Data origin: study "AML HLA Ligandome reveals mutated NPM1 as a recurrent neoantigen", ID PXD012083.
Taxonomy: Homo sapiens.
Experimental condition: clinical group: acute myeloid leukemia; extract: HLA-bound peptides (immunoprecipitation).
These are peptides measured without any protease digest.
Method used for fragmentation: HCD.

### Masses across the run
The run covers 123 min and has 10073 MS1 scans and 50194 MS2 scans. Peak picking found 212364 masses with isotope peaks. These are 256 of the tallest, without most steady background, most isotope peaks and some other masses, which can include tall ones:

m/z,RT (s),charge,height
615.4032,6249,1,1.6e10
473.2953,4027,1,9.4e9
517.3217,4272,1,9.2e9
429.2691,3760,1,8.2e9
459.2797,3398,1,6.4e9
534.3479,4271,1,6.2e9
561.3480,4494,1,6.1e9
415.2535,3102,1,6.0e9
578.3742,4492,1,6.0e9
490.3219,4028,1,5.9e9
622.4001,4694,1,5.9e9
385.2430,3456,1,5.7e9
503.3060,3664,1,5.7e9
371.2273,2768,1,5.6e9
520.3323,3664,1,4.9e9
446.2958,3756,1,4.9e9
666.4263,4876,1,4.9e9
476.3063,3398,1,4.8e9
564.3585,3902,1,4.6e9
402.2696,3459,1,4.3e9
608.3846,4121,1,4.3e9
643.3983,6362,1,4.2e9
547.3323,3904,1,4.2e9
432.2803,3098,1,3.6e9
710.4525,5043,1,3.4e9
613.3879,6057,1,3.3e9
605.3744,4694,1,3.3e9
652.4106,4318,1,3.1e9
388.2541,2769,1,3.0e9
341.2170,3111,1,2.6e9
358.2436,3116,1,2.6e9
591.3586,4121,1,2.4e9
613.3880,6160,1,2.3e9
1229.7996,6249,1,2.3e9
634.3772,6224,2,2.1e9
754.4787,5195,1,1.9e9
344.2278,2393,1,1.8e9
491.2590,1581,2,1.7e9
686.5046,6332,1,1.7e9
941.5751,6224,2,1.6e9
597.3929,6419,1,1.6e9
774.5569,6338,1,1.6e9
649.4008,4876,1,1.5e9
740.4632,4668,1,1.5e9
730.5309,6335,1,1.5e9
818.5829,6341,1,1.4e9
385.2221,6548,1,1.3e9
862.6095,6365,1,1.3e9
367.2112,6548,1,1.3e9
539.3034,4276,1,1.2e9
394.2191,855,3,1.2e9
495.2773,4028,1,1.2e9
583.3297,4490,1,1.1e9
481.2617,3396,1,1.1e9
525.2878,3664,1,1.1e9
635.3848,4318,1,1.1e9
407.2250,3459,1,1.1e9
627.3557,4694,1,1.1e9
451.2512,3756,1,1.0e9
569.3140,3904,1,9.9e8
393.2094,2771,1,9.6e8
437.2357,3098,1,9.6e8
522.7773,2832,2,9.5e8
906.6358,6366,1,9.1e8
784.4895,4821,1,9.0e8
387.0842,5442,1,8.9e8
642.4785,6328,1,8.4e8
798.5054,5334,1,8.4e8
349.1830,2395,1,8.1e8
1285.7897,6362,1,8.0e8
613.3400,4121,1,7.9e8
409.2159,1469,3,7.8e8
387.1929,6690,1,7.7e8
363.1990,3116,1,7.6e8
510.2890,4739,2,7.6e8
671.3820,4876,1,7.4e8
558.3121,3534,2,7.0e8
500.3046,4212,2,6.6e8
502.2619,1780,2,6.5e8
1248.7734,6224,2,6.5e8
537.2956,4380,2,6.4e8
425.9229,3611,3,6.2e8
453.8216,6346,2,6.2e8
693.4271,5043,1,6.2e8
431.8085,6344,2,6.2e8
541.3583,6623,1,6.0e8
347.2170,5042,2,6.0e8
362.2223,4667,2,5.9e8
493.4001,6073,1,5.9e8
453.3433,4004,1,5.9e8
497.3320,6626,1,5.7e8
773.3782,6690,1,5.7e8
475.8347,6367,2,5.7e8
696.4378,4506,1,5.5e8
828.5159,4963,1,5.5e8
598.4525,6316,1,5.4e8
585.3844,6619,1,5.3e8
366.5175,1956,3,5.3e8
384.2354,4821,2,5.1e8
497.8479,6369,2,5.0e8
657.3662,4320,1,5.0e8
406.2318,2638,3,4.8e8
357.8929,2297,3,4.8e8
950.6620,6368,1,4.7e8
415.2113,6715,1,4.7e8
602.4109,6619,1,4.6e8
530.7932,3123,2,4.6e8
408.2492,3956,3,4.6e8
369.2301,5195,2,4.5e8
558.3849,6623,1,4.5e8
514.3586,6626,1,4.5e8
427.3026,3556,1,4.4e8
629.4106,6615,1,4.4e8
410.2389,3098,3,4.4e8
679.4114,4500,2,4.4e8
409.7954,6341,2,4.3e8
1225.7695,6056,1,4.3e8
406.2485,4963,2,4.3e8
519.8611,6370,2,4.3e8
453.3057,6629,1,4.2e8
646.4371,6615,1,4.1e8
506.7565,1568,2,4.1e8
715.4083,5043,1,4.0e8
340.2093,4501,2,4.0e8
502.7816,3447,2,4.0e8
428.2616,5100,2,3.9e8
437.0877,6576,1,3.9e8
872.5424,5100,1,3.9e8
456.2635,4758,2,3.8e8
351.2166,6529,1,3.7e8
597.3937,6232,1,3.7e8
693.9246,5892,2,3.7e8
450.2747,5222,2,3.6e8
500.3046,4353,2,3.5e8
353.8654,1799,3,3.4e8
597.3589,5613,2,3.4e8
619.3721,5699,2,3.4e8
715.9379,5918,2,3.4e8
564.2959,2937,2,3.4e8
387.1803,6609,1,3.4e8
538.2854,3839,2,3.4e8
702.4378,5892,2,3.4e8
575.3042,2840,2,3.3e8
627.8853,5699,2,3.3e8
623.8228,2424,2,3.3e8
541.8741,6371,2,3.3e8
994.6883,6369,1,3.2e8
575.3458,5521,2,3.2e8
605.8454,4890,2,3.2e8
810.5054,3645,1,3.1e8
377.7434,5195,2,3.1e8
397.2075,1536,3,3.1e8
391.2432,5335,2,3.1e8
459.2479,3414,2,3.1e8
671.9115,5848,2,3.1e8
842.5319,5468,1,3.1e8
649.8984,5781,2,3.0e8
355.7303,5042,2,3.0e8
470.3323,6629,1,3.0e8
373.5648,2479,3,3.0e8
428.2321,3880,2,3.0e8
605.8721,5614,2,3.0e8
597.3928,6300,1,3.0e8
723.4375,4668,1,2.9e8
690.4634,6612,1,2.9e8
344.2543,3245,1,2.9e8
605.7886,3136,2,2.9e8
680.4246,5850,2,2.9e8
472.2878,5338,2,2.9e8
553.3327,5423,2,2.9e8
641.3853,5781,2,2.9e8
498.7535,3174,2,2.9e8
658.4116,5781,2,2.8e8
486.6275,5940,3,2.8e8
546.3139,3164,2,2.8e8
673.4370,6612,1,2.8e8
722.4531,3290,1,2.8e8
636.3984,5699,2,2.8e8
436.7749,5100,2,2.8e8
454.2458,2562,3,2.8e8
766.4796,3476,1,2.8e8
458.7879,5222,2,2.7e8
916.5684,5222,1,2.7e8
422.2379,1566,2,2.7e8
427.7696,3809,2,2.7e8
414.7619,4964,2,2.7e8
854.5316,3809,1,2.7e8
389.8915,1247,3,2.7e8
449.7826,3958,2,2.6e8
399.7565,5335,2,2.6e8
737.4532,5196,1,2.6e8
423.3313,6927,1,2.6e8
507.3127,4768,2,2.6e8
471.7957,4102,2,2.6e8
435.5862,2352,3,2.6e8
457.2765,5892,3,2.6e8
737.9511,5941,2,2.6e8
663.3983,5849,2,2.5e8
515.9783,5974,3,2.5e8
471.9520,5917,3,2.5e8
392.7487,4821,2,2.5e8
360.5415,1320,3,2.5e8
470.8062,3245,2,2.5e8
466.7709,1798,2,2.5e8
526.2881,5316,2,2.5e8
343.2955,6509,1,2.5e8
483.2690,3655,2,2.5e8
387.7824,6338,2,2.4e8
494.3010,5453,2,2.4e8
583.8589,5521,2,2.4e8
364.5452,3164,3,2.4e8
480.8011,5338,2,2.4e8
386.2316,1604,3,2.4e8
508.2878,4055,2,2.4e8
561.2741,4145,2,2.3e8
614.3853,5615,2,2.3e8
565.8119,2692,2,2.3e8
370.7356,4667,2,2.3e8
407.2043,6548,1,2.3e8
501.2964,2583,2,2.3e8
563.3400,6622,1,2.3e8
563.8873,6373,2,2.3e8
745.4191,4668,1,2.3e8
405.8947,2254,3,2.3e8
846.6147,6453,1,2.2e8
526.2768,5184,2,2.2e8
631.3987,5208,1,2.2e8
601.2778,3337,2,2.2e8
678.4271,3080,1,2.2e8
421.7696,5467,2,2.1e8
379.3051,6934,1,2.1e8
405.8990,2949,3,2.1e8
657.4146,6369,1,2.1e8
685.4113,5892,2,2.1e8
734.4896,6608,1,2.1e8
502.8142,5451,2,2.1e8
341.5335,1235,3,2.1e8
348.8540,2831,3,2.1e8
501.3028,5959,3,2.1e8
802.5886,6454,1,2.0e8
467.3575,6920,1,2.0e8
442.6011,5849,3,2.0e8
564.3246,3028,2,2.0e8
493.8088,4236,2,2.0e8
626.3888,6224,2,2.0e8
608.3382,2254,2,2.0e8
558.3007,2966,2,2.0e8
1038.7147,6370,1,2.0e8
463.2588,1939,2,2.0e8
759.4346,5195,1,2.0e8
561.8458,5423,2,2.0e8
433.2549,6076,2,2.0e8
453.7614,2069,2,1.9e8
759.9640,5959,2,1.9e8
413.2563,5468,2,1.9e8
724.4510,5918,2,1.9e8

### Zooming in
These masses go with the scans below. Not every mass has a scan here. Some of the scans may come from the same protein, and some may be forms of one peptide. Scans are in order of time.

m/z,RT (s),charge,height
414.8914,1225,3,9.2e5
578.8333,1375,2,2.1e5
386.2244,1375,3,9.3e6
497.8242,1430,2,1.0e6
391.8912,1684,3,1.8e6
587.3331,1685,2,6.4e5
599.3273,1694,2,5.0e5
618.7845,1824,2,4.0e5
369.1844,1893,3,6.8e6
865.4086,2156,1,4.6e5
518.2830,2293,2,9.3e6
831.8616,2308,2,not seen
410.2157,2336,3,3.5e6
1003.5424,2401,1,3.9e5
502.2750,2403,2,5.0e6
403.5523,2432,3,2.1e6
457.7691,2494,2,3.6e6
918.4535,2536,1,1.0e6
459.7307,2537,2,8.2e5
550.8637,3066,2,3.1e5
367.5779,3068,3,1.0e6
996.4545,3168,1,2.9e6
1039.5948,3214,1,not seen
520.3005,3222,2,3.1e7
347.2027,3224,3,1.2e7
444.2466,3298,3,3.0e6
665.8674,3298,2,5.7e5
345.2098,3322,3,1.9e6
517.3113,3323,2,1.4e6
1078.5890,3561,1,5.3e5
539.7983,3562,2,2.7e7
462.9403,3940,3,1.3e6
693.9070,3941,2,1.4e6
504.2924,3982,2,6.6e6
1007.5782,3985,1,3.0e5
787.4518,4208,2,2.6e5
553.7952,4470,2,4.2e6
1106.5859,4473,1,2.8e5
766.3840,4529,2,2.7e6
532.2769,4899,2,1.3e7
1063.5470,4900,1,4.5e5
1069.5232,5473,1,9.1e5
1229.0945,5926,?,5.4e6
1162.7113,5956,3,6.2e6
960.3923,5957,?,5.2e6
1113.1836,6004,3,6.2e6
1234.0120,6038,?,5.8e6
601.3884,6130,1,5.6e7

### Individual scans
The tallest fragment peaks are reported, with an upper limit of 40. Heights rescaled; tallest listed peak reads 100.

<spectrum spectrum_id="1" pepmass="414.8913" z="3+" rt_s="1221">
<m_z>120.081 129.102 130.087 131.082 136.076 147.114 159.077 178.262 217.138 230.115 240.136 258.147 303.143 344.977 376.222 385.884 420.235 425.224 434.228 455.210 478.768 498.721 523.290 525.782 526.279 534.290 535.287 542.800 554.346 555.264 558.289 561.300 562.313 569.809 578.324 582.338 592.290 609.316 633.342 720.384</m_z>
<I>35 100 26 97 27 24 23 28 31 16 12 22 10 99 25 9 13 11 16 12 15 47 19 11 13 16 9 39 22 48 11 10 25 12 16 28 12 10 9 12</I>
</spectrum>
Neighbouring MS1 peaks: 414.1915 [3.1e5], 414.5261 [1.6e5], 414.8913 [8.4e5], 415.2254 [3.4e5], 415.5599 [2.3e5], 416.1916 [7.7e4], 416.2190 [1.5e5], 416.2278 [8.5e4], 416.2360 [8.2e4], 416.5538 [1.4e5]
Possible identities:
  SAYRNKFTQK [0.99]
Protein: Carbohydrate sulfotransferase 11 (CHST11, Q9NPF2)
Fragment matches: y1 at 147.114 | y3 at 376.222 | y4 at 523.290 | y8²⁺ at 542.800 | y9²⁺ at 578.324 | y9³⁺ at 385.884 | b2 at 159.077 | b5 at 592.290 | b6 at 720.384 | b7²⁺ at 434.228 | y1-H2O at 129.102 | y1-NH3 at 130.087 | y2-NH3 at 258.147 | y8-NH3²⁺ at 534.290 | y9-NH3²⁺ at 569.809 | b7-H2O²⁺ at 425.224 | a2 at 131.082 | int. TQ at 230.115 | int. YRNK at 562.313 | imm F at 120.081 | imm Y at 136.076

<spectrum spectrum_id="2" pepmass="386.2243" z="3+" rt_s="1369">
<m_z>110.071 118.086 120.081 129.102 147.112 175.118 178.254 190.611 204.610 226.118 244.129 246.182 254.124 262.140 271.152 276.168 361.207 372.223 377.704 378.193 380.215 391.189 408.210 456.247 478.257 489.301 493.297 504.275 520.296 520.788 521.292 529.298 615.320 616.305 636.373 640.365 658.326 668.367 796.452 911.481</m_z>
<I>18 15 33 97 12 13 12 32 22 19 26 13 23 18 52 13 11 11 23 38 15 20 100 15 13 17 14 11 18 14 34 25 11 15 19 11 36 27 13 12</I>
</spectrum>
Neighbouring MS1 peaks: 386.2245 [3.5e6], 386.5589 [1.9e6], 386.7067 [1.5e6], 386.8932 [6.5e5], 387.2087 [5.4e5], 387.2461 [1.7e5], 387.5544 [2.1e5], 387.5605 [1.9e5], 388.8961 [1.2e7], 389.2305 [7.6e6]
Possible identities:
  NRHLFKDKV [0.99]
Protein: Protein arginine N-methyltransferase 1 (PRMT1, Q99873)
Fragment matches: y1 at 118.086 | y2 at 246.182 | y3 at 361.207 | y4 at 489.301 | y5 at 636.373 | b2 at 271.152 | b3 at 408.210 | b3²⁺ at 204.610 | b4 at 521.292 | b5 at 668.367 | b6 at 796.452 | b7 at 911.481 | b7²⁺ at 456.247 | b8²⁺ at 520.296 | b2-NH3 at 254.124 | b3-NH3 at 391.189 | b4-NH3 at 504.275 | a4 at 493.297 | a5 at 640.365 | parent-H2O³⁺ at 380.215 | int. KD at 244.129 | int. FK at 276.168 | int. KDK at 372.223 | imm H at 110.071 | imm F at 120.081

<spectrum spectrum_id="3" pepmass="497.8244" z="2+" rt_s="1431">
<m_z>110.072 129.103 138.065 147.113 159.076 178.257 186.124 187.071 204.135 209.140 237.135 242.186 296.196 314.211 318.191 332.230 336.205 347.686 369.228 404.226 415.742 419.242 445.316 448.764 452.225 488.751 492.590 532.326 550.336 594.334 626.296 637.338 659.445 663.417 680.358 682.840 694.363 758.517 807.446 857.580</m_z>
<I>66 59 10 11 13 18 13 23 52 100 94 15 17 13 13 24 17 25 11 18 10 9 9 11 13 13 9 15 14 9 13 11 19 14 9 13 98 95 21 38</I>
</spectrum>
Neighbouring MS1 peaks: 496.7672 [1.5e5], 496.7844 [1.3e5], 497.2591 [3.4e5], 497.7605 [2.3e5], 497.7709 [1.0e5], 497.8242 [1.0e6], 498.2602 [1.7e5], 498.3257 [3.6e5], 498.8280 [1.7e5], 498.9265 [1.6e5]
Possible identities:
  HVVTIIKGK [0.99]
Protein: Protein arginine N-methyltransferase 1 (PRMT1, Q99873)
Fragment matches: y1 at 147.113 | y2 at 204.135 | y3 at 332.230 | y4 at 445.316 | y6 at 659.445 | y7 at 758.517 | y8 at 857.580 | b2 at 237.135 | b3 at 336.205 | b5 at 550.336 | b6 at 663.417 | y1-H2O at 129.103 | y2-H2O at 186.124 | b3-H2O at 318.191 | b4-H2O at 419.242 | b5-H2O at 532.326 | a2 at 209.140 | int. IK at 242.186 | imm H at 110.072

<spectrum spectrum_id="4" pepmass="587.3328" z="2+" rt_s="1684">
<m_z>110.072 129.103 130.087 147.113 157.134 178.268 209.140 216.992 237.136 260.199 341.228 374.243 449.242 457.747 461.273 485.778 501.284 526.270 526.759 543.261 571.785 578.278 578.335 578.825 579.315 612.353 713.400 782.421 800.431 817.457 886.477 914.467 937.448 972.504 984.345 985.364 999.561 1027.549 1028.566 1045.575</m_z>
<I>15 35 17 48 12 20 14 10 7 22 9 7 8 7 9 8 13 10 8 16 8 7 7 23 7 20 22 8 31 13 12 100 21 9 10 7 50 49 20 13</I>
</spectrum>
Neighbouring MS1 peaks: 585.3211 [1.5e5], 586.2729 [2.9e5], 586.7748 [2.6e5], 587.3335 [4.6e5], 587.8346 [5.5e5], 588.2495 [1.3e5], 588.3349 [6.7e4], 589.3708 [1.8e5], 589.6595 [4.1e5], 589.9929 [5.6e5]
Possible identities:
  AIREAATSNLK [0.99]
Protein: Serine/threonine-protein phosphatase 2A 65 kDa regulatory subunit A alpha isoform (PPP2R1A, P30153)
Fragment matches: y1 at 147.113 | y2 at 260.199 | y3 at 374.243 | y4 at 461.273 | b3 at 341.228 | b6 at 612.353 | b7 at 713.400 | b8 at 800.431 | b9 at 914.467 | b9²⁺ at 457.747 | b10 at 1027.549 | y1-H2O at 129.103 | y1-NH3 at 130.087 | y9-NH3 at 972.504 | b8-H2O at 782.421 | a2 at 157.134 | a9 at 886.477 | a10 at 999.561 | parent-H2O²⁺ at 578.335 | parent-NH3²⁺ at 578.825

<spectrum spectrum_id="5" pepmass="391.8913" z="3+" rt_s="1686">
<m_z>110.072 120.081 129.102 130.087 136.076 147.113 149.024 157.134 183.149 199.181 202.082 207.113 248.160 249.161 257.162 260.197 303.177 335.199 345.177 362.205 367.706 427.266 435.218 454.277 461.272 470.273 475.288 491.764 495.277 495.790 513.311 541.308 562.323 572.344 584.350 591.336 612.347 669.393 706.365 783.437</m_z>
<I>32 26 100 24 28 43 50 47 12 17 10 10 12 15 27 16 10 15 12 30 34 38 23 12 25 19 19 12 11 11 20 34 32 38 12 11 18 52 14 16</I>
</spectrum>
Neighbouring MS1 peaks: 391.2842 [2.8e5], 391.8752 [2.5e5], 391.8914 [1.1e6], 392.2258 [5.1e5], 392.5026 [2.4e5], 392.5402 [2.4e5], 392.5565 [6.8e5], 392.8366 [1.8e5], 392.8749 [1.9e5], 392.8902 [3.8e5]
The same neutral mass as scan 4, in a different charge state and at about the same time. The peaks in common include scan 4's b6, y1, y2 and y4.
Possible identities:
  AIREAATSNLK [0.99]
Protein: Serine/threonine-protein phosphatase 2A 65 kDa regulatory subunit A alpha isoform (PPP2R1A, P30153)
Fragment matches: y1 at 147.113 | y2 at 260.197 | y4 at 461.272 | y5 at 562.323 | y9²⁺ at 495.277 | b4 at 470.273 | b5 at 541.308 | b6 at 612.347 | y1-H2O at 129.102 | y1-NH3 at 130.087 | a2 at 157.134 | a5 at 513.311 | a6 at 584.350

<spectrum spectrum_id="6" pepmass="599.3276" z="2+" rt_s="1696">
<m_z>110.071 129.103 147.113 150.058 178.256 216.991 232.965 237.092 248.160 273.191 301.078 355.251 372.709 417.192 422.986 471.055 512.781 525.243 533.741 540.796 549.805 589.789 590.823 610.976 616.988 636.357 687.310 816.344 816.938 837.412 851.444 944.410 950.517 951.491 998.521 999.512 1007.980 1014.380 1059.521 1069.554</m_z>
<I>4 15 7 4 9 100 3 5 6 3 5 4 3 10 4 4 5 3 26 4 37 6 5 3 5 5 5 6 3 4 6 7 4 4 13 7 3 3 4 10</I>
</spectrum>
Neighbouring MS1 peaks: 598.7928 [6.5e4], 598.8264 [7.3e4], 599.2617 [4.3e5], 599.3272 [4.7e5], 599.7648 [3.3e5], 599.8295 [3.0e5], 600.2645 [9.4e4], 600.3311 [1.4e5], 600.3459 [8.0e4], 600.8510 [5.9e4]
Possible identities:
  KAFSQSSTLTK [0.99]
Protein: Zinc finger protein 430 (ZNF430, Q9H8G1)
Fragment matches: y1 at 147.113 | y2 at 248.160 | y6 at 636.357 | y8 at 851.444 | y9 at 998.521 | y10 at 1069.554 | b8 at 837.412 | y1-H2O at 129.103 | parent-NH3²⁺ at 590.823

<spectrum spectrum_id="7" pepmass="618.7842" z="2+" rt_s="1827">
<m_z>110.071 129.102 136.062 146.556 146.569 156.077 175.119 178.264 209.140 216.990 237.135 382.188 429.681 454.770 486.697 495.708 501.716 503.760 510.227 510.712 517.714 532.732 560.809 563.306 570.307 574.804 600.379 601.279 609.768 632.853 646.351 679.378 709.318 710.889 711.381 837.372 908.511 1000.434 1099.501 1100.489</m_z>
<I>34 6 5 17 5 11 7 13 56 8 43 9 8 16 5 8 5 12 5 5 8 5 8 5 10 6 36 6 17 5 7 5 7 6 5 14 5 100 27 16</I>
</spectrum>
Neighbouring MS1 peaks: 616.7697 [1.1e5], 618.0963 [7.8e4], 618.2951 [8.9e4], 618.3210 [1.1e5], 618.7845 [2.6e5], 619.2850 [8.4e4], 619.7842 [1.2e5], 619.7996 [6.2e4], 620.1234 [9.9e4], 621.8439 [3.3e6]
Possible identities:
  HVYQSQGMMR [0.99]
Protein: Superkiller complex protein 3 (SKIC3, Q6PGP7)
Fragment matches: y1 at 175.119 | y6 at 709.318 | y7 at 837.372 | y8 at 1000.434 | y9 at 1099.501 | b2 at 237.135 | b3-H2O at 382.188 | a2 at 209.140 | imm H at 110.071

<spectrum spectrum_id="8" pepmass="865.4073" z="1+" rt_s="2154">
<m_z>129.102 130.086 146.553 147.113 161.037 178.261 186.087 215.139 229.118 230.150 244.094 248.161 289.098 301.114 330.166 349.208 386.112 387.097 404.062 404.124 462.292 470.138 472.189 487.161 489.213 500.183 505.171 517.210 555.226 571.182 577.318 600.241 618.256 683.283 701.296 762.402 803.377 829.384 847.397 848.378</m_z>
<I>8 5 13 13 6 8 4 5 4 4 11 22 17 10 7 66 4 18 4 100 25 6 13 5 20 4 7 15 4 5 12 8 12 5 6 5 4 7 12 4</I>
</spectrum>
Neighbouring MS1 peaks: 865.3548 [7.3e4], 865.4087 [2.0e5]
Possible identities:
  CGQDITTK [0.99]
Protein: Serine/threonine-protein phosphatase 2A 65 kDa regulatory subunit A alpha isoform (PPP2R1A, P30153)
Fragment matches: y1 at 147.113 | y2 at 248.161 | y3 at 349.208 | y4 at 462.292 | y5 at 577.318 | y7 at 762.402 | b2 at 161.037 | b3 at 289.098 | b4 at 404.124 | b5 at 517.210 | b6 at 618.256 | y1-H2O at 129.102 | y2-H2O at 230.150 | b4-H2O at 386.112 | b4-NH3 at 387.097 | b5-NH3 at 500.183 | b6-H2O at 600.241 | b7-H2O at 701.296 | a5 at 489.213 | parent-H2O at 847.397 | parent-NH3 at 848.378 | int. GQ at 186.087 | int. IT at 215.139 | int. DI at 229.118 | int. QD at 244.094 | int. GQD at 301.114 | int. DIT at 330.166

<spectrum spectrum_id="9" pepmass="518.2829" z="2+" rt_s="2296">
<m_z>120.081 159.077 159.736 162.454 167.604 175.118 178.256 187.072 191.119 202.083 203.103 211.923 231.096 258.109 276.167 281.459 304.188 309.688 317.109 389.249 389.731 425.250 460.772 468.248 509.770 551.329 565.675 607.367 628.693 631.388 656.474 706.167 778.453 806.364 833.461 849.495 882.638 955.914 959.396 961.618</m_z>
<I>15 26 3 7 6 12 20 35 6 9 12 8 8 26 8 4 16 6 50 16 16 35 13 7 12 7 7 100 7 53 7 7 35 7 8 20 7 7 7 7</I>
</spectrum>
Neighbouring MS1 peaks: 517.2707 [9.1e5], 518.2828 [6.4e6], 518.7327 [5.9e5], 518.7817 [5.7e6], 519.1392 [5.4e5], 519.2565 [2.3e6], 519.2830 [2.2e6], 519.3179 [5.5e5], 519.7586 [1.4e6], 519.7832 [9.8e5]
Possible identities:
  DAAFNKITR [0.99]
Protein: Ankyrin repeat domain-containing protein 27 (ANKRD27, Q96NW4)
Fragment matches: y1 at 175.118 | y2 at 276.167 | y3 at 389.249 | y5 at 631.388 | y6 at 778.453 | y6²⁺ at 389.731 | y7 at 849.495 | y7²⁺ at 425.250 | y8²⁺ at 460.772 | b2 at 187.072 | b3 at 258.109 | a2 at 159.077 | parent-NH3²⁺ at 509.770 | imm F at 120.081

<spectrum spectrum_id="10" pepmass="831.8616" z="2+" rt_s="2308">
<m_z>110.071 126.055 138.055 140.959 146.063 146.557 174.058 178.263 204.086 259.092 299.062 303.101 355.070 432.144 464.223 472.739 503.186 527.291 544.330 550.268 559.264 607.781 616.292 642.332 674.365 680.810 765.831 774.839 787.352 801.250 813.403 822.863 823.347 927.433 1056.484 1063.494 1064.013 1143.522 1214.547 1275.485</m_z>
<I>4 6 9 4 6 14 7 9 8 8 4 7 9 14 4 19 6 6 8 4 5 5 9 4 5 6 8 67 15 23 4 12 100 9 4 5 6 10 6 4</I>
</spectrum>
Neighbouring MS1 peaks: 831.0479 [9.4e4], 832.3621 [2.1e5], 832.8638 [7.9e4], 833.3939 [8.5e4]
Possible identities:
  [Acetyl]-MEEASEGGGNDRVRN [0.99]
Protein: Vesicle-associated membrane protein 8 (VAMP8, Q9BV40)
Fragment matches: y4 at 544.330 | y9²⁺ at 472.739 | y12²⁺ at 616.292 | y13²⁺ at 680.810 | b1 at 174.058 | b2 at 303.101 | b3 at 432.144 | b4 at 503.186 | b12 at 1275.485 | b14²⁺ at 765.831 | y5-NH3 at 642.332 | y7-NH3 at 813.403 | y9-NH3 at 927.433 | y9-NH3²⁺ at 464.223 | y10-NH3 at 1056.484 | y11-NH3 at 1143.522 | y12-NH3 at 1214.547 | y12-NH3²⁺ at 607.781 | a1 at 146.063 | parent-H2O²⁺ at 822.863 | parent-NH3²⁺ at 823.347 | int. EE at 259.092

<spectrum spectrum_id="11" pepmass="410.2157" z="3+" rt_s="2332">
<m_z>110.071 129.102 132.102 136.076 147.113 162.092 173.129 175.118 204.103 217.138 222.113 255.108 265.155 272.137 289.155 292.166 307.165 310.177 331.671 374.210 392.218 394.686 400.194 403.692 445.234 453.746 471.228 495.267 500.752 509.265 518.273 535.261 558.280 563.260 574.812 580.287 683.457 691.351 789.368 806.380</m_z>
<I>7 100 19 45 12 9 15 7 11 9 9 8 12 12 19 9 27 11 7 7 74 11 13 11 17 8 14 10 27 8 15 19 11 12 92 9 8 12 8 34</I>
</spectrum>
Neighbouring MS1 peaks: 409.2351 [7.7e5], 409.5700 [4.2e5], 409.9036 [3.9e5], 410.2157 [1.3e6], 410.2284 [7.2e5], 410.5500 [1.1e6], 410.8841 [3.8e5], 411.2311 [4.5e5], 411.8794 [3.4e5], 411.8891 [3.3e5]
Possible identities:
  DRQYKDYKI [0.99]
Protein: Protein arginine N-methyltransferase 1 (PRMT1, Q99873)
Fragment matches: y1 at 132.102 | b2 at 272.137 | b3 at 400.194 | b4 at 563.260 | b5 at 691.351 | b6 at 806.380 | b6²⁺ at 403.692 | b2-NH3 at 255.108 | b6-H2O²⁺ at 394.686 | a4 at 535.261 | imm Y at 136.076

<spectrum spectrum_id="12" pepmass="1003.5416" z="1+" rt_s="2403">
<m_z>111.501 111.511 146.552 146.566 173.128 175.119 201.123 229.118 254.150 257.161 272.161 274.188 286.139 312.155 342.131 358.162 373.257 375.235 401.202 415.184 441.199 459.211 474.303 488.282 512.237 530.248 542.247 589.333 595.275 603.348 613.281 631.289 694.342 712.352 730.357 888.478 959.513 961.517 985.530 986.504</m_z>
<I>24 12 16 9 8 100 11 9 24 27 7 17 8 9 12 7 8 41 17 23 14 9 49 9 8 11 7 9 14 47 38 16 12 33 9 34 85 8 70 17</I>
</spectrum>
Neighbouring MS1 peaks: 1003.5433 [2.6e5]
Possible identities:
  ATVEETVVR [0.99]
Protein: Serine/threonine-protein phosphatase 2A 65 kDa regulatory subunit A alpha isoform (PPP2R1A, P30153) (or a close relative)
Fragment matches: y1 at 175.119 | y2 at 274.188 | y3 at 373.257 | y4 at 474.303 | y5 at 603.348 | b3 at 272.161 | b4 at 401.202 | b5 at 530.248 | b6 at 631.289 | b7 at 730.357 | b5-H2O at 512.237 | b6-H2O at 613.281 | b7-H2O at 712.352 | parent-H2O at 985.530 | parent-NH3 at 986.504 | int. TV-CO at 173.128 | int. TV at 201.123 | int. VE at 229.118 | int. VEE at 358.162 | int. TVEE at 459.211
Probable co-eluting peptide: DVAEVDTVR, charge 1, m/z 1003.51; its peaks: b3 at 286.139 | y3 at 375.235 | b4 at 415.184 | y5 at 589.333 | y8 at 888.478

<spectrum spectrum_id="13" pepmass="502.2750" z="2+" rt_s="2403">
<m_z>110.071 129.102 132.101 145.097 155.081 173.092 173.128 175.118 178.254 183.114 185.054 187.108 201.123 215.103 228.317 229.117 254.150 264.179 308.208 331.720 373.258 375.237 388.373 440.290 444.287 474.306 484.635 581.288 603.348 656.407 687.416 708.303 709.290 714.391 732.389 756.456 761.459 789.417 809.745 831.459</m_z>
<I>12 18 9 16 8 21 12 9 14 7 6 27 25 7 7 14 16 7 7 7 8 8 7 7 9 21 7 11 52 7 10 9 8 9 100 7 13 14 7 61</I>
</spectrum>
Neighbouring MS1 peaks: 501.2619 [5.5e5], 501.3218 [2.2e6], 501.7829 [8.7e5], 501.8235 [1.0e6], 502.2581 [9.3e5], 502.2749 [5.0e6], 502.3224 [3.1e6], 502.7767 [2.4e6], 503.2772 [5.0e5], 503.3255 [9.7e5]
Same neutral mass as scan 12, at another charge and at about the same time. Shared peaks include scan 12's y1, y3, y4 and y5.
Possible identities:
  ATVEETVVR [0.99]
Protein: Serine/threonine-protein phosphatase 2A 65 kDa regulatory subunit A alpha isoform (PPP2R1A, P30153) (or a close relative)
Fragment matches: y1 at 175.118 | y3 at 373.258 | y4 at 474.306 | y5 at 603.348 | y6 at 732.389 | y7 at 831.459 | b2 at 173.092 | b2-H2O at 155.081 | b3-H2O at 254.150 | a2 at 145.097 | int. TV-CO at 173.128 | int. TV-H2O at 183.114 | int. TV at 201.123 | int. VE at 229.117

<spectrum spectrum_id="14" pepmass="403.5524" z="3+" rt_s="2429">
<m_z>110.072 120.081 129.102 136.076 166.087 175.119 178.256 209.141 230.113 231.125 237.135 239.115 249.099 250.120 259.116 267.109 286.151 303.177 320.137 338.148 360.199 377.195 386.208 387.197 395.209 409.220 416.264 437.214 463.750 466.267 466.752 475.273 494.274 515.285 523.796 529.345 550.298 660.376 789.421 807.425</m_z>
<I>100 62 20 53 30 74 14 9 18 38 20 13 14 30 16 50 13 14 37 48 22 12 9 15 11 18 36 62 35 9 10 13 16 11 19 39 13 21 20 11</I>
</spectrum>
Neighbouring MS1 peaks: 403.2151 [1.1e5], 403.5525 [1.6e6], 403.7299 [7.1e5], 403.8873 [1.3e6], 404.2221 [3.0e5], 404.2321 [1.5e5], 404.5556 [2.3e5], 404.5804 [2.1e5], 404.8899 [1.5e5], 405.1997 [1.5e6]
Possible identities:
  HEAVIEKHVF [0.99]
Protein: Ankyrin repeat domain-containing protein 27 (ANKRD27, Q96NW4)
Fragment matches: y1 at 166.087 | b2 at 267.109 | b3 at 338.148 | b4 at 437.214 | b5 at 550.298 | b2-H2O at 249.099 | b3-H2O at 320.137 | b7-H2O at 789.421 | b8-H2O²⁺ at 463.750 | a2 at 239.115 | a4 at 409.220 | int. HV-CO at 209.141 | int. HV at 237.135 | int. EKHV at 494.274 | imm H at 110.072 | imm F at 120.081

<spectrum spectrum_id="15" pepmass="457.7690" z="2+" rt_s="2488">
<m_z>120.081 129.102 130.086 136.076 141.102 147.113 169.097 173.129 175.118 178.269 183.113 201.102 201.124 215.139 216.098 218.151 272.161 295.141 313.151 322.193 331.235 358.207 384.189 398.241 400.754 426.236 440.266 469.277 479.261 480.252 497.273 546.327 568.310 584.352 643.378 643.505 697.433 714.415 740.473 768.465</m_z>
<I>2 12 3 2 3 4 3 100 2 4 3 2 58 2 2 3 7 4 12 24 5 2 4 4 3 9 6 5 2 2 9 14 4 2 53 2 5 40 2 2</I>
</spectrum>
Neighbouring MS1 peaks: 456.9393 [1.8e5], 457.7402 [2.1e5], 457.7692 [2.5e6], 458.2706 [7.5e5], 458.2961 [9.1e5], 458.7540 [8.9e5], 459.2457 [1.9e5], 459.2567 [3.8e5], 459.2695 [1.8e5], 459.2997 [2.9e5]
Possible identities:
  SLAPSQLAK [0.99]
Protein: DNA repair and recombination protein RAD54-like (RAD54L, Q92698)
Fragment matches: y1 at 147.113 | y2 at 218.151 | y3 at 331.235 | y5 at 546.327 | y6 at 643.378 | y6²⁺ at 322.193 | y7 at 714.415 | b2 at 201.124 | b3 at 272.161 | y1-H2O at 129.102 | y1-NH3 at 130.086 | b2-H2O at 183.113 | a2 at 173.129 | int. AP-CO at 141.102 | int. AP at 169.097 | int. SQ at 216.098 | int. PSQ-H2O at 295.141 | int. PSQ at 313.151 | int. APSQ at 384.189 | int. PSQL at 426.236 | int. PSQLA at 497.273

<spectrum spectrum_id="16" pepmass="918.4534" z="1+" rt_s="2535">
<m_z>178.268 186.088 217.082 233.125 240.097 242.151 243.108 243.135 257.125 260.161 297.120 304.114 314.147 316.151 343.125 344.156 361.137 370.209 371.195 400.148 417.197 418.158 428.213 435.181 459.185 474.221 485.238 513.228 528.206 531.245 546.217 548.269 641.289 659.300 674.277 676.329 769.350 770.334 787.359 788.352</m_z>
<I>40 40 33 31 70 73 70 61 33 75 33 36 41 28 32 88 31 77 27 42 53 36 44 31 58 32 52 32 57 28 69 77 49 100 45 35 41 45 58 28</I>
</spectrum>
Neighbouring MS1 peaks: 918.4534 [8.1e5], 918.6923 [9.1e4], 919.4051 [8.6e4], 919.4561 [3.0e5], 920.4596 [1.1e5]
Possible identities:
  ISDTGGQQL [0.99]
Protein: 1-phosphatidylinositol 3-phosphate 5-kinase (PIKFYVE, Q9Y2I7)
Fragment matches: y2 at 260.161 | b3 at 316.151 | b4 at 417.197 | b5 at 474.221 | b6 at 531.245 | b7 at 659.300 | b8 at 787.359 | y2-H2O at 242.151 | y3-H2O at 370.209 | y4-NH3 at 428.213 | y5-NH3 at 485.238 | y8-NH3 at 788.352 | b6-H2O at 513.228 | b7-H2O at 641.289 | b8-H2O at 769.350 | b8-NH3 at 770.334 | int. GGQ at 243.108 | int. SDT at 304.114 | int. GQQ at 314.147 | int. TGGQ at 344.156 | int. SDTG at 361.137

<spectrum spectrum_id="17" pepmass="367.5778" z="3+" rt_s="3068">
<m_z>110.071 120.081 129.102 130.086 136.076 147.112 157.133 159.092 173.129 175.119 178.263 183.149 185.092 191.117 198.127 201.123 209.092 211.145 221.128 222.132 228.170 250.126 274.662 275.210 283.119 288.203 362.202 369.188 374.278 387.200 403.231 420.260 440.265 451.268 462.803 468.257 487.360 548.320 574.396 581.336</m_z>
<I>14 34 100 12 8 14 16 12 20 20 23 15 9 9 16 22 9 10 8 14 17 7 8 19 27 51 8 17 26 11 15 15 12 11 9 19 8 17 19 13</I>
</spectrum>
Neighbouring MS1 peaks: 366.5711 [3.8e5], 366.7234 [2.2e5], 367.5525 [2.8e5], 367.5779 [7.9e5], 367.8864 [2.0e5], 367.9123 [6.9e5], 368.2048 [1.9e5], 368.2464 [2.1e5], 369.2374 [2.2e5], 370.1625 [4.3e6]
Possible identities:
  KVWLSIVKK [0.99]
Protein: Chromatin-remodeling ATPase INO80 (INO80, Q9ULG1)
Fragment matches: y1 at 147.112 | y2 at 275.210 | y3 at 374.278 | y4 at 487.360 | y5 at 574.396 | b2 at 228.170 | y1-H2O at 129.102 | y1-NH3 at 130.086 | b2-NH3 at 211.145 | imm W at 159.092

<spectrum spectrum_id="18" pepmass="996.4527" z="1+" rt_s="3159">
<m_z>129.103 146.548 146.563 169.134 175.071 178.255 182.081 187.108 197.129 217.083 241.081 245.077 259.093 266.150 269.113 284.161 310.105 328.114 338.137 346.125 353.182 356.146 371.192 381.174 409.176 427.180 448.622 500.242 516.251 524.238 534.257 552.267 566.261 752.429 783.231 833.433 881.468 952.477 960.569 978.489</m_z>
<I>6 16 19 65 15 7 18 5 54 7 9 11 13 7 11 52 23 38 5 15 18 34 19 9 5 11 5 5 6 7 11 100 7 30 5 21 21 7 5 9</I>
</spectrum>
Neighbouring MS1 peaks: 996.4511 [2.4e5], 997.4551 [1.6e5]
Possible identities:
  EESVPVSSY [0.99]
Protein: Uncharacterized aarF domain-containing protein kinase 2 (ADCK2, Q7Z695)
Fragment matches: y1 at 182.081 | y2 at 269.113 | y3 at 356.146 | y5 at 552.267 | b2 at 259.093 | b3 at 346.125 | y3-H2O at 338.137 | y5-H2O at 534.257 | b4-H2O at 427.180 | b5-H2O at 524.238 | int. SVP-H2O at 266.150 | int. SVP at 284.161 | int. PVSS at 371.192

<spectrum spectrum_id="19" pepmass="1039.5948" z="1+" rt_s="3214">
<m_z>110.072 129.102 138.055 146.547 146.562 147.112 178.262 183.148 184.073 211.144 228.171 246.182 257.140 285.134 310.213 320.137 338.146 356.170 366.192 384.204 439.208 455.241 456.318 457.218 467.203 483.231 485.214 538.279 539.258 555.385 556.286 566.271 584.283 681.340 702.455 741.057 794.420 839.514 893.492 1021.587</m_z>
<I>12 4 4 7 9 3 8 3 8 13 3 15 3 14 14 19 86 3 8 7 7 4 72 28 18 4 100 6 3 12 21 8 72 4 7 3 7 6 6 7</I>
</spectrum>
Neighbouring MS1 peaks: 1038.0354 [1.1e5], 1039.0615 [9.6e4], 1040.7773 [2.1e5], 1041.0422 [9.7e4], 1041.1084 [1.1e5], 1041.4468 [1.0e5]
Possible identities:
  EAHFVPLVK [0.99]
Protein: Serine/threonine-protein phosphatase 2A 65 kDa regulatory subunit A alpha isoform (PPP2R1A, P30153)
Fragment matches: y1 at 147.112 | y2 at 246.182 | y4 at 456.318 | y5 at 555.385 | y6 at 702.455 | y7 at 839.514 | b3 at 338.146 | b4 at 485.214 | b5 at 584.283 | b6 at 681.340 | b7 at 794.420 | b8 at 893.492 | y1-H2O at 129.102 | y2-H2O at 228.171 | b4-H2O at 467.203 | b5-H2O at 566.271 | a4 at 457.218 | a5 at 556.286 | parent-H2O at 1021.587 | int. PL-CO at 183.148 | int. PL at 211.144 | int. HF-CO at 257.140 | int. HF at 285.134 | int. VPL at 310.213 | int. AHF at 356.170 | int. HFV at 384.204 | int. AHFV at 455.241 | imm H at 110.072

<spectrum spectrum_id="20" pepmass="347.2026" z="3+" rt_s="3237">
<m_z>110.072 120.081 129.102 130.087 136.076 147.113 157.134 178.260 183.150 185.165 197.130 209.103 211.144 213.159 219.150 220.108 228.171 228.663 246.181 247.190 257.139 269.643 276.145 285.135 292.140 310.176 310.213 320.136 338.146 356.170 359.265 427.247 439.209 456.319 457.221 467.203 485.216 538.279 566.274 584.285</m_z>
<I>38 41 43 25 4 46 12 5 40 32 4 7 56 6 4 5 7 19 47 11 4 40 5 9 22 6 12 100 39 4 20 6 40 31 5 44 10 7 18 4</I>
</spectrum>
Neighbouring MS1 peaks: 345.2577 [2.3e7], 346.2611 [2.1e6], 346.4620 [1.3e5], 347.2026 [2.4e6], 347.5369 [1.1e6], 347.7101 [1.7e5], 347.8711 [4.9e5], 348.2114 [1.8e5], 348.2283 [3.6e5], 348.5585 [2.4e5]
The same neutral mass as scan 19, in a different charge state and at about the same time. The peaks in common include that scan's b3, b4, b5, y1, y2 and y4.
Possible identities:
  EAHFVPLVK [0.99]
Protein: Serine/threonine-protein phosphatase 2A 65 kDa regulatory subunit A alpha isoform (PPP2R1A, P30153)
Fragment matches: y1 at 147.113 | y2 at 246.181 | y3 at 359.265 | y4 at 456.319 | y4²⁺ at 228.663 | b3 at 338.146 | b4 at 485.216 | b5 at 584.285 | y1-H2O at 129.102 | y1-NH3 at 130.087 | y2-H2O at 228.171 | b3-H2O at 320.136 | b4-H2O at 467.203 | b5-H2O at 566.274 | a4 at 457.221 | int. PL-CO at 183.150 | int. LV-CO at 185.165 | int. VP at 197.130 | int. AH at 209.103 | int. PL at 211.144 | int. LV at 213.159 | int. HF-CO at 257.139 | int. HF at 285.135 | int. VPL at 310.213 | int. AHF at 356.170 | imm H at 110.072 | imm F at 120.081

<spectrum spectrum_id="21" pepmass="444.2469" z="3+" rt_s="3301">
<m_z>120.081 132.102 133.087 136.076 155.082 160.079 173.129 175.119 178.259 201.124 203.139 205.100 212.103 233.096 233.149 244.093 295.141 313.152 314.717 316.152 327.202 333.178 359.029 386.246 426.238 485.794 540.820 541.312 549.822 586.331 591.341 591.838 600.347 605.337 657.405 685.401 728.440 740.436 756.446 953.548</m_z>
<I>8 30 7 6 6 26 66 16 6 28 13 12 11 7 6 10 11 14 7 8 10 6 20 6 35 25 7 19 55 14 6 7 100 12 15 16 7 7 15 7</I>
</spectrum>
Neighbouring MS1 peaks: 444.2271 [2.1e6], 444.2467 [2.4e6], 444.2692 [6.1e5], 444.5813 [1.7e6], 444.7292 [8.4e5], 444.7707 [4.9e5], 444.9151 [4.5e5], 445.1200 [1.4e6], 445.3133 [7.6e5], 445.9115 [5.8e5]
Possible identities:
  MTQNVERILAR [0.99]
Protein: Vesicle-associated membrane protein 8 (VAMP8, Q9BV40)
Fragment matches: y1 at 175.119 | y5²⁺ at 314.717 | y8²⁺ at 485.794 | y9²⁺ at 549.822 | y10²⁺ at 600.347 | b2 at 233.096 | y6-NH3 at 740.436 | y8-NH3 at 953.548 | y9-H2O²⁺ at 540.820 | y9-NH3²⁺ at 541.312 | y10-H2O²⁺ at 591.341 | y10-NH3²⁺ at 591.838 | a2 at 205.100

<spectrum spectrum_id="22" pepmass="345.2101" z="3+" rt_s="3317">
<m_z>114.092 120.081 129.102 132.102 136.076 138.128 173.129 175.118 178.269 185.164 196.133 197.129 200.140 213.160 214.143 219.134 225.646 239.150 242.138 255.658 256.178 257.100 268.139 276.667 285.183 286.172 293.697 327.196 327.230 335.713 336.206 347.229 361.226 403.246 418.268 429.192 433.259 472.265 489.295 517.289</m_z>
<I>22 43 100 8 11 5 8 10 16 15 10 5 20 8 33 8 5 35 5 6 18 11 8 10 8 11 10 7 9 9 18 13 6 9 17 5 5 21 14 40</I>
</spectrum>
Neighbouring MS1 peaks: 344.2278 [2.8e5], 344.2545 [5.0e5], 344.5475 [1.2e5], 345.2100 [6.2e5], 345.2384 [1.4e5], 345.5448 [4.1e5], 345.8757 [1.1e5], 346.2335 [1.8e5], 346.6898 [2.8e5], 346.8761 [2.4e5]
Possible identities:
  VRFNVAKSL [0.99]
Protein: Serine/threonine-protein phosphatase 2A 65 kDa regulatory subunit A alpha isoform (PPP2R1A, P30153) (or a close relative)
Fragment matches: y1 at 132.102 | y2 at 219.134 | y3 at 347.229 | y4 at 418.268 | b2 at 256.178 | b3 at 403.246 | b4 at 517.289 | y1-H2O at 114.092 | b2-NH3 at 239.150 | b2-NH3²⁺ at 120.081 | a4 at 489.295

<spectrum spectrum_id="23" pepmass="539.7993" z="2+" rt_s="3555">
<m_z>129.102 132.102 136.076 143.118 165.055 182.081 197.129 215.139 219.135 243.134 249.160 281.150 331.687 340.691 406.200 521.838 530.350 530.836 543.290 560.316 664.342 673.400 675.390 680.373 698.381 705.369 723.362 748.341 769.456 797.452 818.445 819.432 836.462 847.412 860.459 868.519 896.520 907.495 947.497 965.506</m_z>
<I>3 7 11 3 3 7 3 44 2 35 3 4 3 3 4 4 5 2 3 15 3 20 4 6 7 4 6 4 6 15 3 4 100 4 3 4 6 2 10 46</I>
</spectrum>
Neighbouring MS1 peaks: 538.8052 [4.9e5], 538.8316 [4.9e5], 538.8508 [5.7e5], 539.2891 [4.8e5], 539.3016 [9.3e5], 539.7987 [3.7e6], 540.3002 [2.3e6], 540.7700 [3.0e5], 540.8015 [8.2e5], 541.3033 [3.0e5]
Possible identities:
  IEYIRQGSL [0.99]
Protein: Ankyrin repeat domain-containing protein 27 (ANKRD27, Q96NW4)
Fragment matches: y1 at 132.102 | y2 at 219.135 | y5 at 560.316 | y6 at 673.400 | y7 at 836.462 | y8 at 965.506 | b2 at 243.134 | b3 at 406.200 | b5 at 675.390 | b7 at 860.459 | b8 at 947.497 | y5-NH3 at 543.290 | y7-NH3 at 819.432 | a2 at 215.139 | imm Y at 136.076

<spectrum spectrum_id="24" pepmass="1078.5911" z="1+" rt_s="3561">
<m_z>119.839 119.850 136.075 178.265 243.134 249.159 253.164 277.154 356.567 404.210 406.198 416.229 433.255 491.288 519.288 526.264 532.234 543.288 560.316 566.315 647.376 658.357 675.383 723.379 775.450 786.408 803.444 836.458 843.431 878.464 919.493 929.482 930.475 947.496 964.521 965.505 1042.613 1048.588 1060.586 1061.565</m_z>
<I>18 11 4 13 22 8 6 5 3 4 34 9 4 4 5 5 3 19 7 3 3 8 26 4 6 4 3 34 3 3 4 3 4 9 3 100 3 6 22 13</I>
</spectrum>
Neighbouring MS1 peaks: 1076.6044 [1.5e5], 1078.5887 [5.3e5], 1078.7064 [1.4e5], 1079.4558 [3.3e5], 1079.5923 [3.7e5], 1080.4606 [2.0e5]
The same neutral mass as scan 23, at another charge and at about the same time. Shared peaks include scan 23's b2, b3, b5, b8, y5, y7 and y8.
Possible identities:
  IEYIRQGSL [0.99]
Protein: Ankyrin repeat domain-containing protein 27 (ANKRD27, Q96NW4)
Fragment matches: y4 at 404.210 | y5 at 560.316 | y7 at 836.458 | y8 at 965.505 | b2 at 243.134 | b3 at 406.198 | b4 at 519.288 | b5 at 675.383 | b6 at 803.444 | b8 at 947.496 | y5-NH3 at 543.288 | b5-NH3 at 658.357 | b6-NH3 at 786.408 | b7-NH3 at 843.431 | b8-H2O at 929.482 | b8-NH3 at 930.475 | a4 at 491.288 | a6 at 775.450 | parent-H2O at 1060.586 | parent-NH3 at 1061.565 | int. YI-CO at 249.159 | int. YI at 277.154 | int. YIR at 433.255 | imm Y at 136.075

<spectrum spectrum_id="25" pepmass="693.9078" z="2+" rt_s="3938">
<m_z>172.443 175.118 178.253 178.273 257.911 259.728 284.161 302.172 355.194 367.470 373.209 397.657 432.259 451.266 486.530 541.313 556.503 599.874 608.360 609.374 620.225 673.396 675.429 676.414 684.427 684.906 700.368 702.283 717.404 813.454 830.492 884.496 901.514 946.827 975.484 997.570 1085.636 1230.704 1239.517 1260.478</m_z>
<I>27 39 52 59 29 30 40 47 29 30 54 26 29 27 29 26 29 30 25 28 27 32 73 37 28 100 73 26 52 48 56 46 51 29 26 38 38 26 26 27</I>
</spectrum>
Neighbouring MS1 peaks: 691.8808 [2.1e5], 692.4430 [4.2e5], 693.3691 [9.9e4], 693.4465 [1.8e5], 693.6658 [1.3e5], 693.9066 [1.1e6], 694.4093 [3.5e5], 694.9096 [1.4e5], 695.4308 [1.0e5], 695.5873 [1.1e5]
Possible identities:
  STIALALGVERTR [0.99]
Protein: Serine/threonine-protein phosphatase 2A 65 kDa regulatory subunit A alpha isoform (PPP2R1A, P30153) (or a close relative)
Fragment matches: y1 at 175.118 | y6 at 717.404 | y7 at 830.492 | y8 at 901.514 | y8²⁺ at 451.266 | y10 at 1085.636 | y11²⁺ at 599.874 | b3 at 302.172 | b4 at 373.209 | y6-NH3 at 700.368 | y7-NH3 at 813.454 | y8-NH3 at 884.496 | y9-NH3 at 997.570 | b3-H2O at 284.161 | b4-H2O at 355.194 | parent-H2O²⁺ at 684.906

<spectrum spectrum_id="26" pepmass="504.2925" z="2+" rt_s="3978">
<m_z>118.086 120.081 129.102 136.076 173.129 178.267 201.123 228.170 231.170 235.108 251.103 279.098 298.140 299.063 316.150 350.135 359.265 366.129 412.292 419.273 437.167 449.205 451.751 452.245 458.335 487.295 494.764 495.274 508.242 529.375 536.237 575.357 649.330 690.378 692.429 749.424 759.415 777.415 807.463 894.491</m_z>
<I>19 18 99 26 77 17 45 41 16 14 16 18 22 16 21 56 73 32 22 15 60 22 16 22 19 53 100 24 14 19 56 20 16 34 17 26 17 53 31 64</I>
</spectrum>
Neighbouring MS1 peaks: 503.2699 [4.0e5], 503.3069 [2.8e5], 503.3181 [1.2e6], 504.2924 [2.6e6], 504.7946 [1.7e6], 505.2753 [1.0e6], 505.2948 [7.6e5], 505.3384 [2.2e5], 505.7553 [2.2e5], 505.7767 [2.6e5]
Possible identities:
  ISDYAVKIV [0.99]
Protein: Protein arginine N-methyltransferase 1 (PRMT1, Q99873)
Fragment matches: y1 at 118.086 | y2 at 231.170 | y3 at 359.265 | y4 at 458.335 | y5 at 529.375 | y6 at 692.429 | y7 at 807.463 | y8 at 894.491 | b2 at 201.123 | b3 at 316.150 | b7 at 777.415 | b3-H2O at 298.140 | a2 at 173.129 | a7 at 749.424 | int. DYA at 350.135 | int. SDY at 366.129 | int. AVKI at 412.292 | int. SDYA at 437.167 | int. DYAV at 449.205 | imm Y at 136.076

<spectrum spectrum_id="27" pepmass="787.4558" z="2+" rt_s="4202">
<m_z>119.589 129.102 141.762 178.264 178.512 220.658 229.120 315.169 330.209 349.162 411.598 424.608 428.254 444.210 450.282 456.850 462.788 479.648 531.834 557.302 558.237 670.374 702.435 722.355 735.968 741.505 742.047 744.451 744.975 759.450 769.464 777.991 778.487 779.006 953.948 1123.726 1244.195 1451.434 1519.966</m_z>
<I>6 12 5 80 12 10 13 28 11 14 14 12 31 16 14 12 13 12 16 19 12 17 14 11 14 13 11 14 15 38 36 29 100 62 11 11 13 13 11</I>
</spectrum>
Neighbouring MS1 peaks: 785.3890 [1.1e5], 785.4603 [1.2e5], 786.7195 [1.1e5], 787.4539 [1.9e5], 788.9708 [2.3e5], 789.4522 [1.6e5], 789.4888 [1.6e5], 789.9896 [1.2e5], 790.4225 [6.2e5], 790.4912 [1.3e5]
Possible identities: no confident match

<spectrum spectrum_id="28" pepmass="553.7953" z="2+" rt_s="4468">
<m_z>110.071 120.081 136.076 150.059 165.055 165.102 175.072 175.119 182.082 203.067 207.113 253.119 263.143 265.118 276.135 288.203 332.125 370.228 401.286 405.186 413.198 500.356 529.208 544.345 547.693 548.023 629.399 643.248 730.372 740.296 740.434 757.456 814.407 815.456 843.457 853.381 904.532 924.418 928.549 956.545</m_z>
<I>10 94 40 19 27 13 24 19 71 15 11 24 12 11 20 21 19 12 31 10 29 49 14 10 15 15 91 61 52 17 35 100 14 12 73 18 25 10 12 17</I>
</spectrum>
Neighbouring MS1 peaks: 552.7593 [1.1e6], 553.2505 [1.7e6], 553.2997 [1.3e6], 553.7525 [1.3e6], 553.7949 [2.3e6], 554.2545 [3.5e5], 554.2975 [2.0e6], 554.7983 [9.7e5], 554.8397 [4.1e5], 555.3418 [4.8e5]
Possible identities:
  DSFQEVILR [0.99]
Protein: Zinc finger protein 430 (ZNF430, Q9H8G1) (or a close relative)
Fragment matches: y1 at 175.119 | y2 at 288.203 | y3 at 401.286 | y4 at 500.356 | y5 at 629.399 | y6 at 757.456 | y7 at 904.532 | b2 at 203.067 | y6-NH3 at 740.434 | y6-H2O²⁺ at 370.228 | b3-H2O at 332.125 | a2 at 175.072 | int. FQ at 276.135 | imm F at 120.081

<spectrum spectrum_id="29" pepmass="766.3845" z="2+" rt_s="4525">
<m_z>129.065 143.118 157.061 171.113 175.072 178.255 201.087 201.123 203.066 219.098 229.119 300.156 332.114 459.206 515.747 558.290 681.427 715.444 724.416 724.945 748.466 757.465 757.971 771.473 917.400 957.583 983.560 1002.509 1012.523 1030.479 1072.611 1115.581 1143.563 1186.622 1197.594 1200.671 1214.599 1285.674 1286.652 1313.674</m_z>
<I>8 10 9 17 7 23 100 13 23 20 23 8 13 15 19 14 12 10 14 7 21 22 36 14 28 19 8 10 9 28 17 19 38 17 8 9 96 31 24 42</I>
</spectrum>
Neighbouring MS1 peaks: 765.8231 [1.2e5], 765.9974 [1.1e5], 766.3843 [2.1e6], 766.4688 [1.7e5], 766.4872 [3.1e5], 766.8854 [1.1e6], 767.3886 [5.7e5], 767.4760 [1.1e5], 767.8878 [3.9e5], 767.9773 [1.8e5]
Possible identities:
  SDEQDSVRLLAVEA [0.99]
Protein: Serine/threonine-protein phosphatase 2A 65 kDa regulatory subunit A alpha isoform (PPP2R1A, P30153) (or a close relative)
Fragment matches: y2 at 219.098 | y7 at 771.473 | y9 at 957.583 | y10 at 1072.611 | y11 at 1200.671 | b2 at 203.066 | b3 at 332.114 | b8 at 917.400 | b8²⁺ at 459.206 | b9 at 1030.479 | b9²⁺ at 515.747 | b10 at 1143.563 | b11 at 1214.599 | b12 at 1313.674 | y2-H2O at 201.087 | y3-H2O at 300.156 | b11-NH3 at 1197.594 | a2 at 175.072 | a10 at 1115.581 | a12 at 1285.674 | int. AV-CO at 143.118 | int. AV at 171.113 | int. VE-CO at 201.123 | int. VE at 229.119

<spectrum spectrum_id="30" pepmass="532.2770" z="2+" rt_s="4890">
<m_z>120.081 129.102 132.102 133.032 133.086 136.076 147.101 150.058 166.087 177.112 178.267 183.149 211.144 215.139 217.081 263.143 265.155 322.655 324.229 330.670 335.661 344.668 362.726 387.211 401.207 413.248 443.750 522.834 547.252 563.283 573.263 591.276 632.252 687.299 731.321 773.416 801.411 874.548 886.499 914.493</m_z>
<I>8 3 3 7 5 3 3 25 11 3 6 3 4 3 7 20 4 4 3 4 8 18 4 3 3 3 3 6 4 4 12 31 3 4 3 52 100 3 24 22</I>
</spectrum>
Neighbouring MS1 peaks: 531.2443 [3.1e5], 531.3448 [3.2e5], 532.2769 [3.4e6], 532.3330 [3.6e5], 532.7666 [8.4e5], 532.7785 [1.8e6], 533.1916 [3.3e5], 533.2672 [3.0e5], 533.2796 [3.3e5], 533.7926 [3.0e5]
Possible identities:
  MRMATPLLM [0.95]
Protein: HLA class II histocompatibility antigen gamma chain (CD74, P04233)
Fragment matches: y1 at 150.058 | y2 at 263.143 | b5 at 591.276 | b6²⁺ at 344.668 | b7 at 801.411 | b7²⁺ at 401.207 | b8 at 914.493 | b5-H2O at 573.263 | b6-H2O²⁺ at 335.661 | a5 at 563.283 | a7 at 773.416 | a8 at 886.499 | int. PL-CO at 183.149 | int. PL at 211.144 | int. PLL at 324.229

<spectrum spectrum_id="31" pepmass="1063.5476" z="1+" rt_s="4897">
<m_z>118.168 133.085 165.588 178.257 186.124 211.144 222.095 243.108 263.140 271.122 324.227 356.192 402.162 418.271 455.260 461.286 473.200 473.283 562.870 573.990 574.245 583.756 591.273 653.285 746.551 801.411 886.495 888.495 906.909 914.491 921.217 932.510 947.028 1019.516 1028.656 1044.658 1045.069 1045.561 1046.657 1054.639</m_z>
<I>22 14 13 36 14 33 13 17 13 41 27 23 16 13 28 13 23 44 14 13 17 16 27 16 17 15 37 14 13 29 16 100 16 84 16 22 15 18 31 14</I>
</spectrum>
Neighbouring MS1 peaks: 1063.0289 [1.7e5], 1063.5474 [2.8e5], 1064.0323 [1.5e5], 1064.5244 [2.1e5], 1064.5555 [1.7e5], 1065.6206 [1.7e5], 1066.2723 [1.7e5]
The same neutral mass as scan 30, in a different charge state and at about the same time. The peaks in common include scan 30's b5, b7, b8 and y2.
Possible identities:
  MRMATPLLM [0.95]
Protein: HLA class II histocompatibility antigen gamma chain (CD74, P04233)
Fragment matches: y2 at 263.140 | y4 at 473.283 | y8 at 932.510 | b5 at 591.273 | b7 at 801.411 | b8 at 914.491 | b4-NH3 at 473.200 | b5-NH3 at 574.245 | a8 at 886.495 | int. PLL at 324.227

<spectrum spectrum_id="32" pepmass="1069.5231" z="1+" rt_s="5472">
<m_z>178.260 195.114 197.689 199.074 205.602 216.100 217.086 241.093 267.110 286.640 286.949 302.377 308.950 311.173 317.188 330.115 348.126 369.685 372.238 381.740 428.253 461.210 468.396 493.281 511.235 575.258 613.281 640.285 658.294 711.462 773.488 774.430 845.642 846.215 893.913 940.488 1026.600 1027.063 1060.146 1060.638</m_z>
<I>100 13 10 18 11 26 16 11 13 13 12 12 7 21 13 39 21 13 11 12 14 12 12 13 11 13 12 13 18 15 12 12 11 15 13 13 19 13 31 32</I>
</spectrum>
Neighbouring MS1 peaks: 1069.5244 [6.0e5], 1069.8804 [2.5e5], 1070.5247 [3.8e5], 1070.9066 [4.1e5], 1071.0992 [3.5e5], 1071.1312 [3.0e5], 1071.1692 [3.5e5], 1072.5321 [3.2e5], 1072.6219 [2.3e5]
Possible identities:
  ESMLNTVLY [0.90]
Protein: Protein arginine N-methyltransferase 1 (PRMT1, Q99873)
Fragment matches: y8 at 940.488 | b2 at 217.086 | b3 at 348.126 | b4 at 461.210 | b5 at 575.258 | b6-H2O at 658.294

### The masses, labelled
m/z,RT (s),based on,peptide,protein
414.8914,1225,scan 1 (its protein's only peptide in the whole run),SAYRNKFTQK,CHST11 (rests on one peptide)
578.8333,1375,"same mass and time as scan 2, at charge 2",NRHLFKDKV,PRMT1
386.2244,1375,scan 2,NRHLFKDKV,PRMT1
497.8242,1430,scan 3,HVVTIIKGK,PRMT1
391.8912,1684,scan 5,AIREAATSNLK,PPP2R1A
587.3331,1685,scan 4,AIREAATSNLK,PPP2R1A
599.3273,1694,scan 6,KAFSQSSTLTK,ZNF430
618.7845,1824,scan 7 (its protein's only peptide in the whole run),HVYQSQGMMR,SKIC3 (rests on one peptide)
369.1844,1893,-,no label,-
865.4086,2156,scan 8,CGQDITTK,PPP2R1A
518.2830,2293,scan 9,DAAFNKITR,ANKRD27
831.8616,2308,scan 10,[Acetyl]-MEEASEGGGNDRVRN,VAMP8
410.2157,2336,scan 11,DRQYKDYKI,PRMT1
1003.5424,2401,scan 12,ATVEETVVR,PPP2R1A (or a close relative)
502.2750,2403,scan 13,ATVEETVVR,PPP2R1A (or a close relative)
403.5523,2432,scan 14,HEAVIEKHVF,ANKRD27
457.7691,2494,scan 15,SLAPSQLAK,RAD54L
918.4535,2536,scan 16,ISDTGGQQL,PIKFYVE
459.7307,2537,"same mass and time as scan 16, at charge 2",ISDTGGQQL,PIKFYVE
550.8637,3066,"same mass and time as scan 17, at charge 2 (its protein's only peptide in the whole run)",KVWLSIVKK,INO80 (rests on one peptide)
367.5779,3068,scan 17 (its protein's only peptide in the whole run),KVWLSIVKK,INO80 (rests on one peptide)
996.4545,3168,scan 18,EESVPVSSY,ADCK2
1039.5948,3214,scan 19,EAHFVPLVK,PPP2R1A
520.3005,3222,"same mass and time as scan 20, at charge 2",EAHFVPLVK,PPP2R1A
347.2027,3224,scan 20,EAHFVPLVK,PPP2R1A
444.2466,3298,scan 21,MTQNVERILAR,VAMP8
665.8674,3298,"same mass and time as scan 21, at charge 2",MTQNVERILAR,VAMP8
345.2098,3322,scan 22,VRFNVAKSL,PPP2R1A (or a close relative)
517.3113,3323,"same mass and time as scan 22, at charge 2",VRFNVAKSL,PPP2R1A (or a close relative)
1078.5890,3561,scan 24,IEYIRQGSL,ANKRD27
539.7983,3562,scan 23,IEYIRQGSL,ANKRD27
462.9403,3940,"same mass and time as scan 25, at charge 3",STIALALGVERTR,PPP2R1A (or a close relative)
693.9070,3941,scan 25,STIALALGVERTR,PPP2R1A (or a close relative)
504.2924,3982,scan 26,ISDYAVKIV,PRMT1
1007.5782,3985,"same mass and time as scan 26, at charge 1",ISDYAVKIV,PRMT1
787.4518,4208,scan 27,no label,-
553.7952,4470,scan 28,DSFQEVILR,ZNF430 (or a close relative)
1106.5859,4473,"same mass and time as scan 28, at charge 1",DSFQEVILR,ZNF430 (or a close relative)
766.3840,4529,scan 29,SDEQDSVRLLAVEA,PPP2R1A (or a close relative)
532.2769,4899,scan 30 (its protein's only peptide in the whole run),MRMATPLLM,CD74 (rests on one peptide)
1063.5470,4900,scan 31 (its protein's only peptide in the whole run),MRMATPLLM,CD74 (rests on one peptide)
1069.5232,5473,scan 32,ESMLNTVLY,PRMT1
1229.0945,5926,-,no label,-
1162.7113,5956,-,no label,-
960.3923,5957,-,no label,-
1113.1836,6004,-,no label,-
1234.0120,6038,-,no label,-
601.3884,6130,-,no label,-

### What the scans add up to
- Scans 2, 3, 11, 26 and 32: 5 peptides of Protein arginine N-methyltransferase 1 (PRMT1, Q99873). These scans cover residues 83-91, 122-130, 137-145, 171-179 and 205-213 of its 371 residues.
- Scans 4, 5, 8, 12, 13, 19, 20, 22, 25 and 29: 7 peptides of Serine/threonine-protein phosphatase 2A 65 kDa regulatory subunit A alpha isoform (PPP2R1A, P30153). These scans cover residues 36-48, 97-105, 125-133, 214-227, 457-467, 512-519 and 536-544 of its 589 residues. 4 of the peptides could also come from a close relative.
- Scans 6 and 28: 2 peptides of Zinc finger protein 430 (ZNF430, Q9H8G1). These scans cover residues 125-133 and 520-530 of its 570 residues. 1 of the peptides could also come from a close relative.
- Scans 9, 14, 23 and 24: 3 peptides of Ankyrin repeat domain-containing protein 27 (ANKRD27, Q96NW4). These scans cover residues 236-244, 359-367 and 848-857 of its 1050 residues.
- Scans 10 and 21: 2 peptides of Vesicle-associated membrane protein 8 (VAMP8, Q9BV40). These scans cover residues 1-15 and 27-37 of its 100 residues.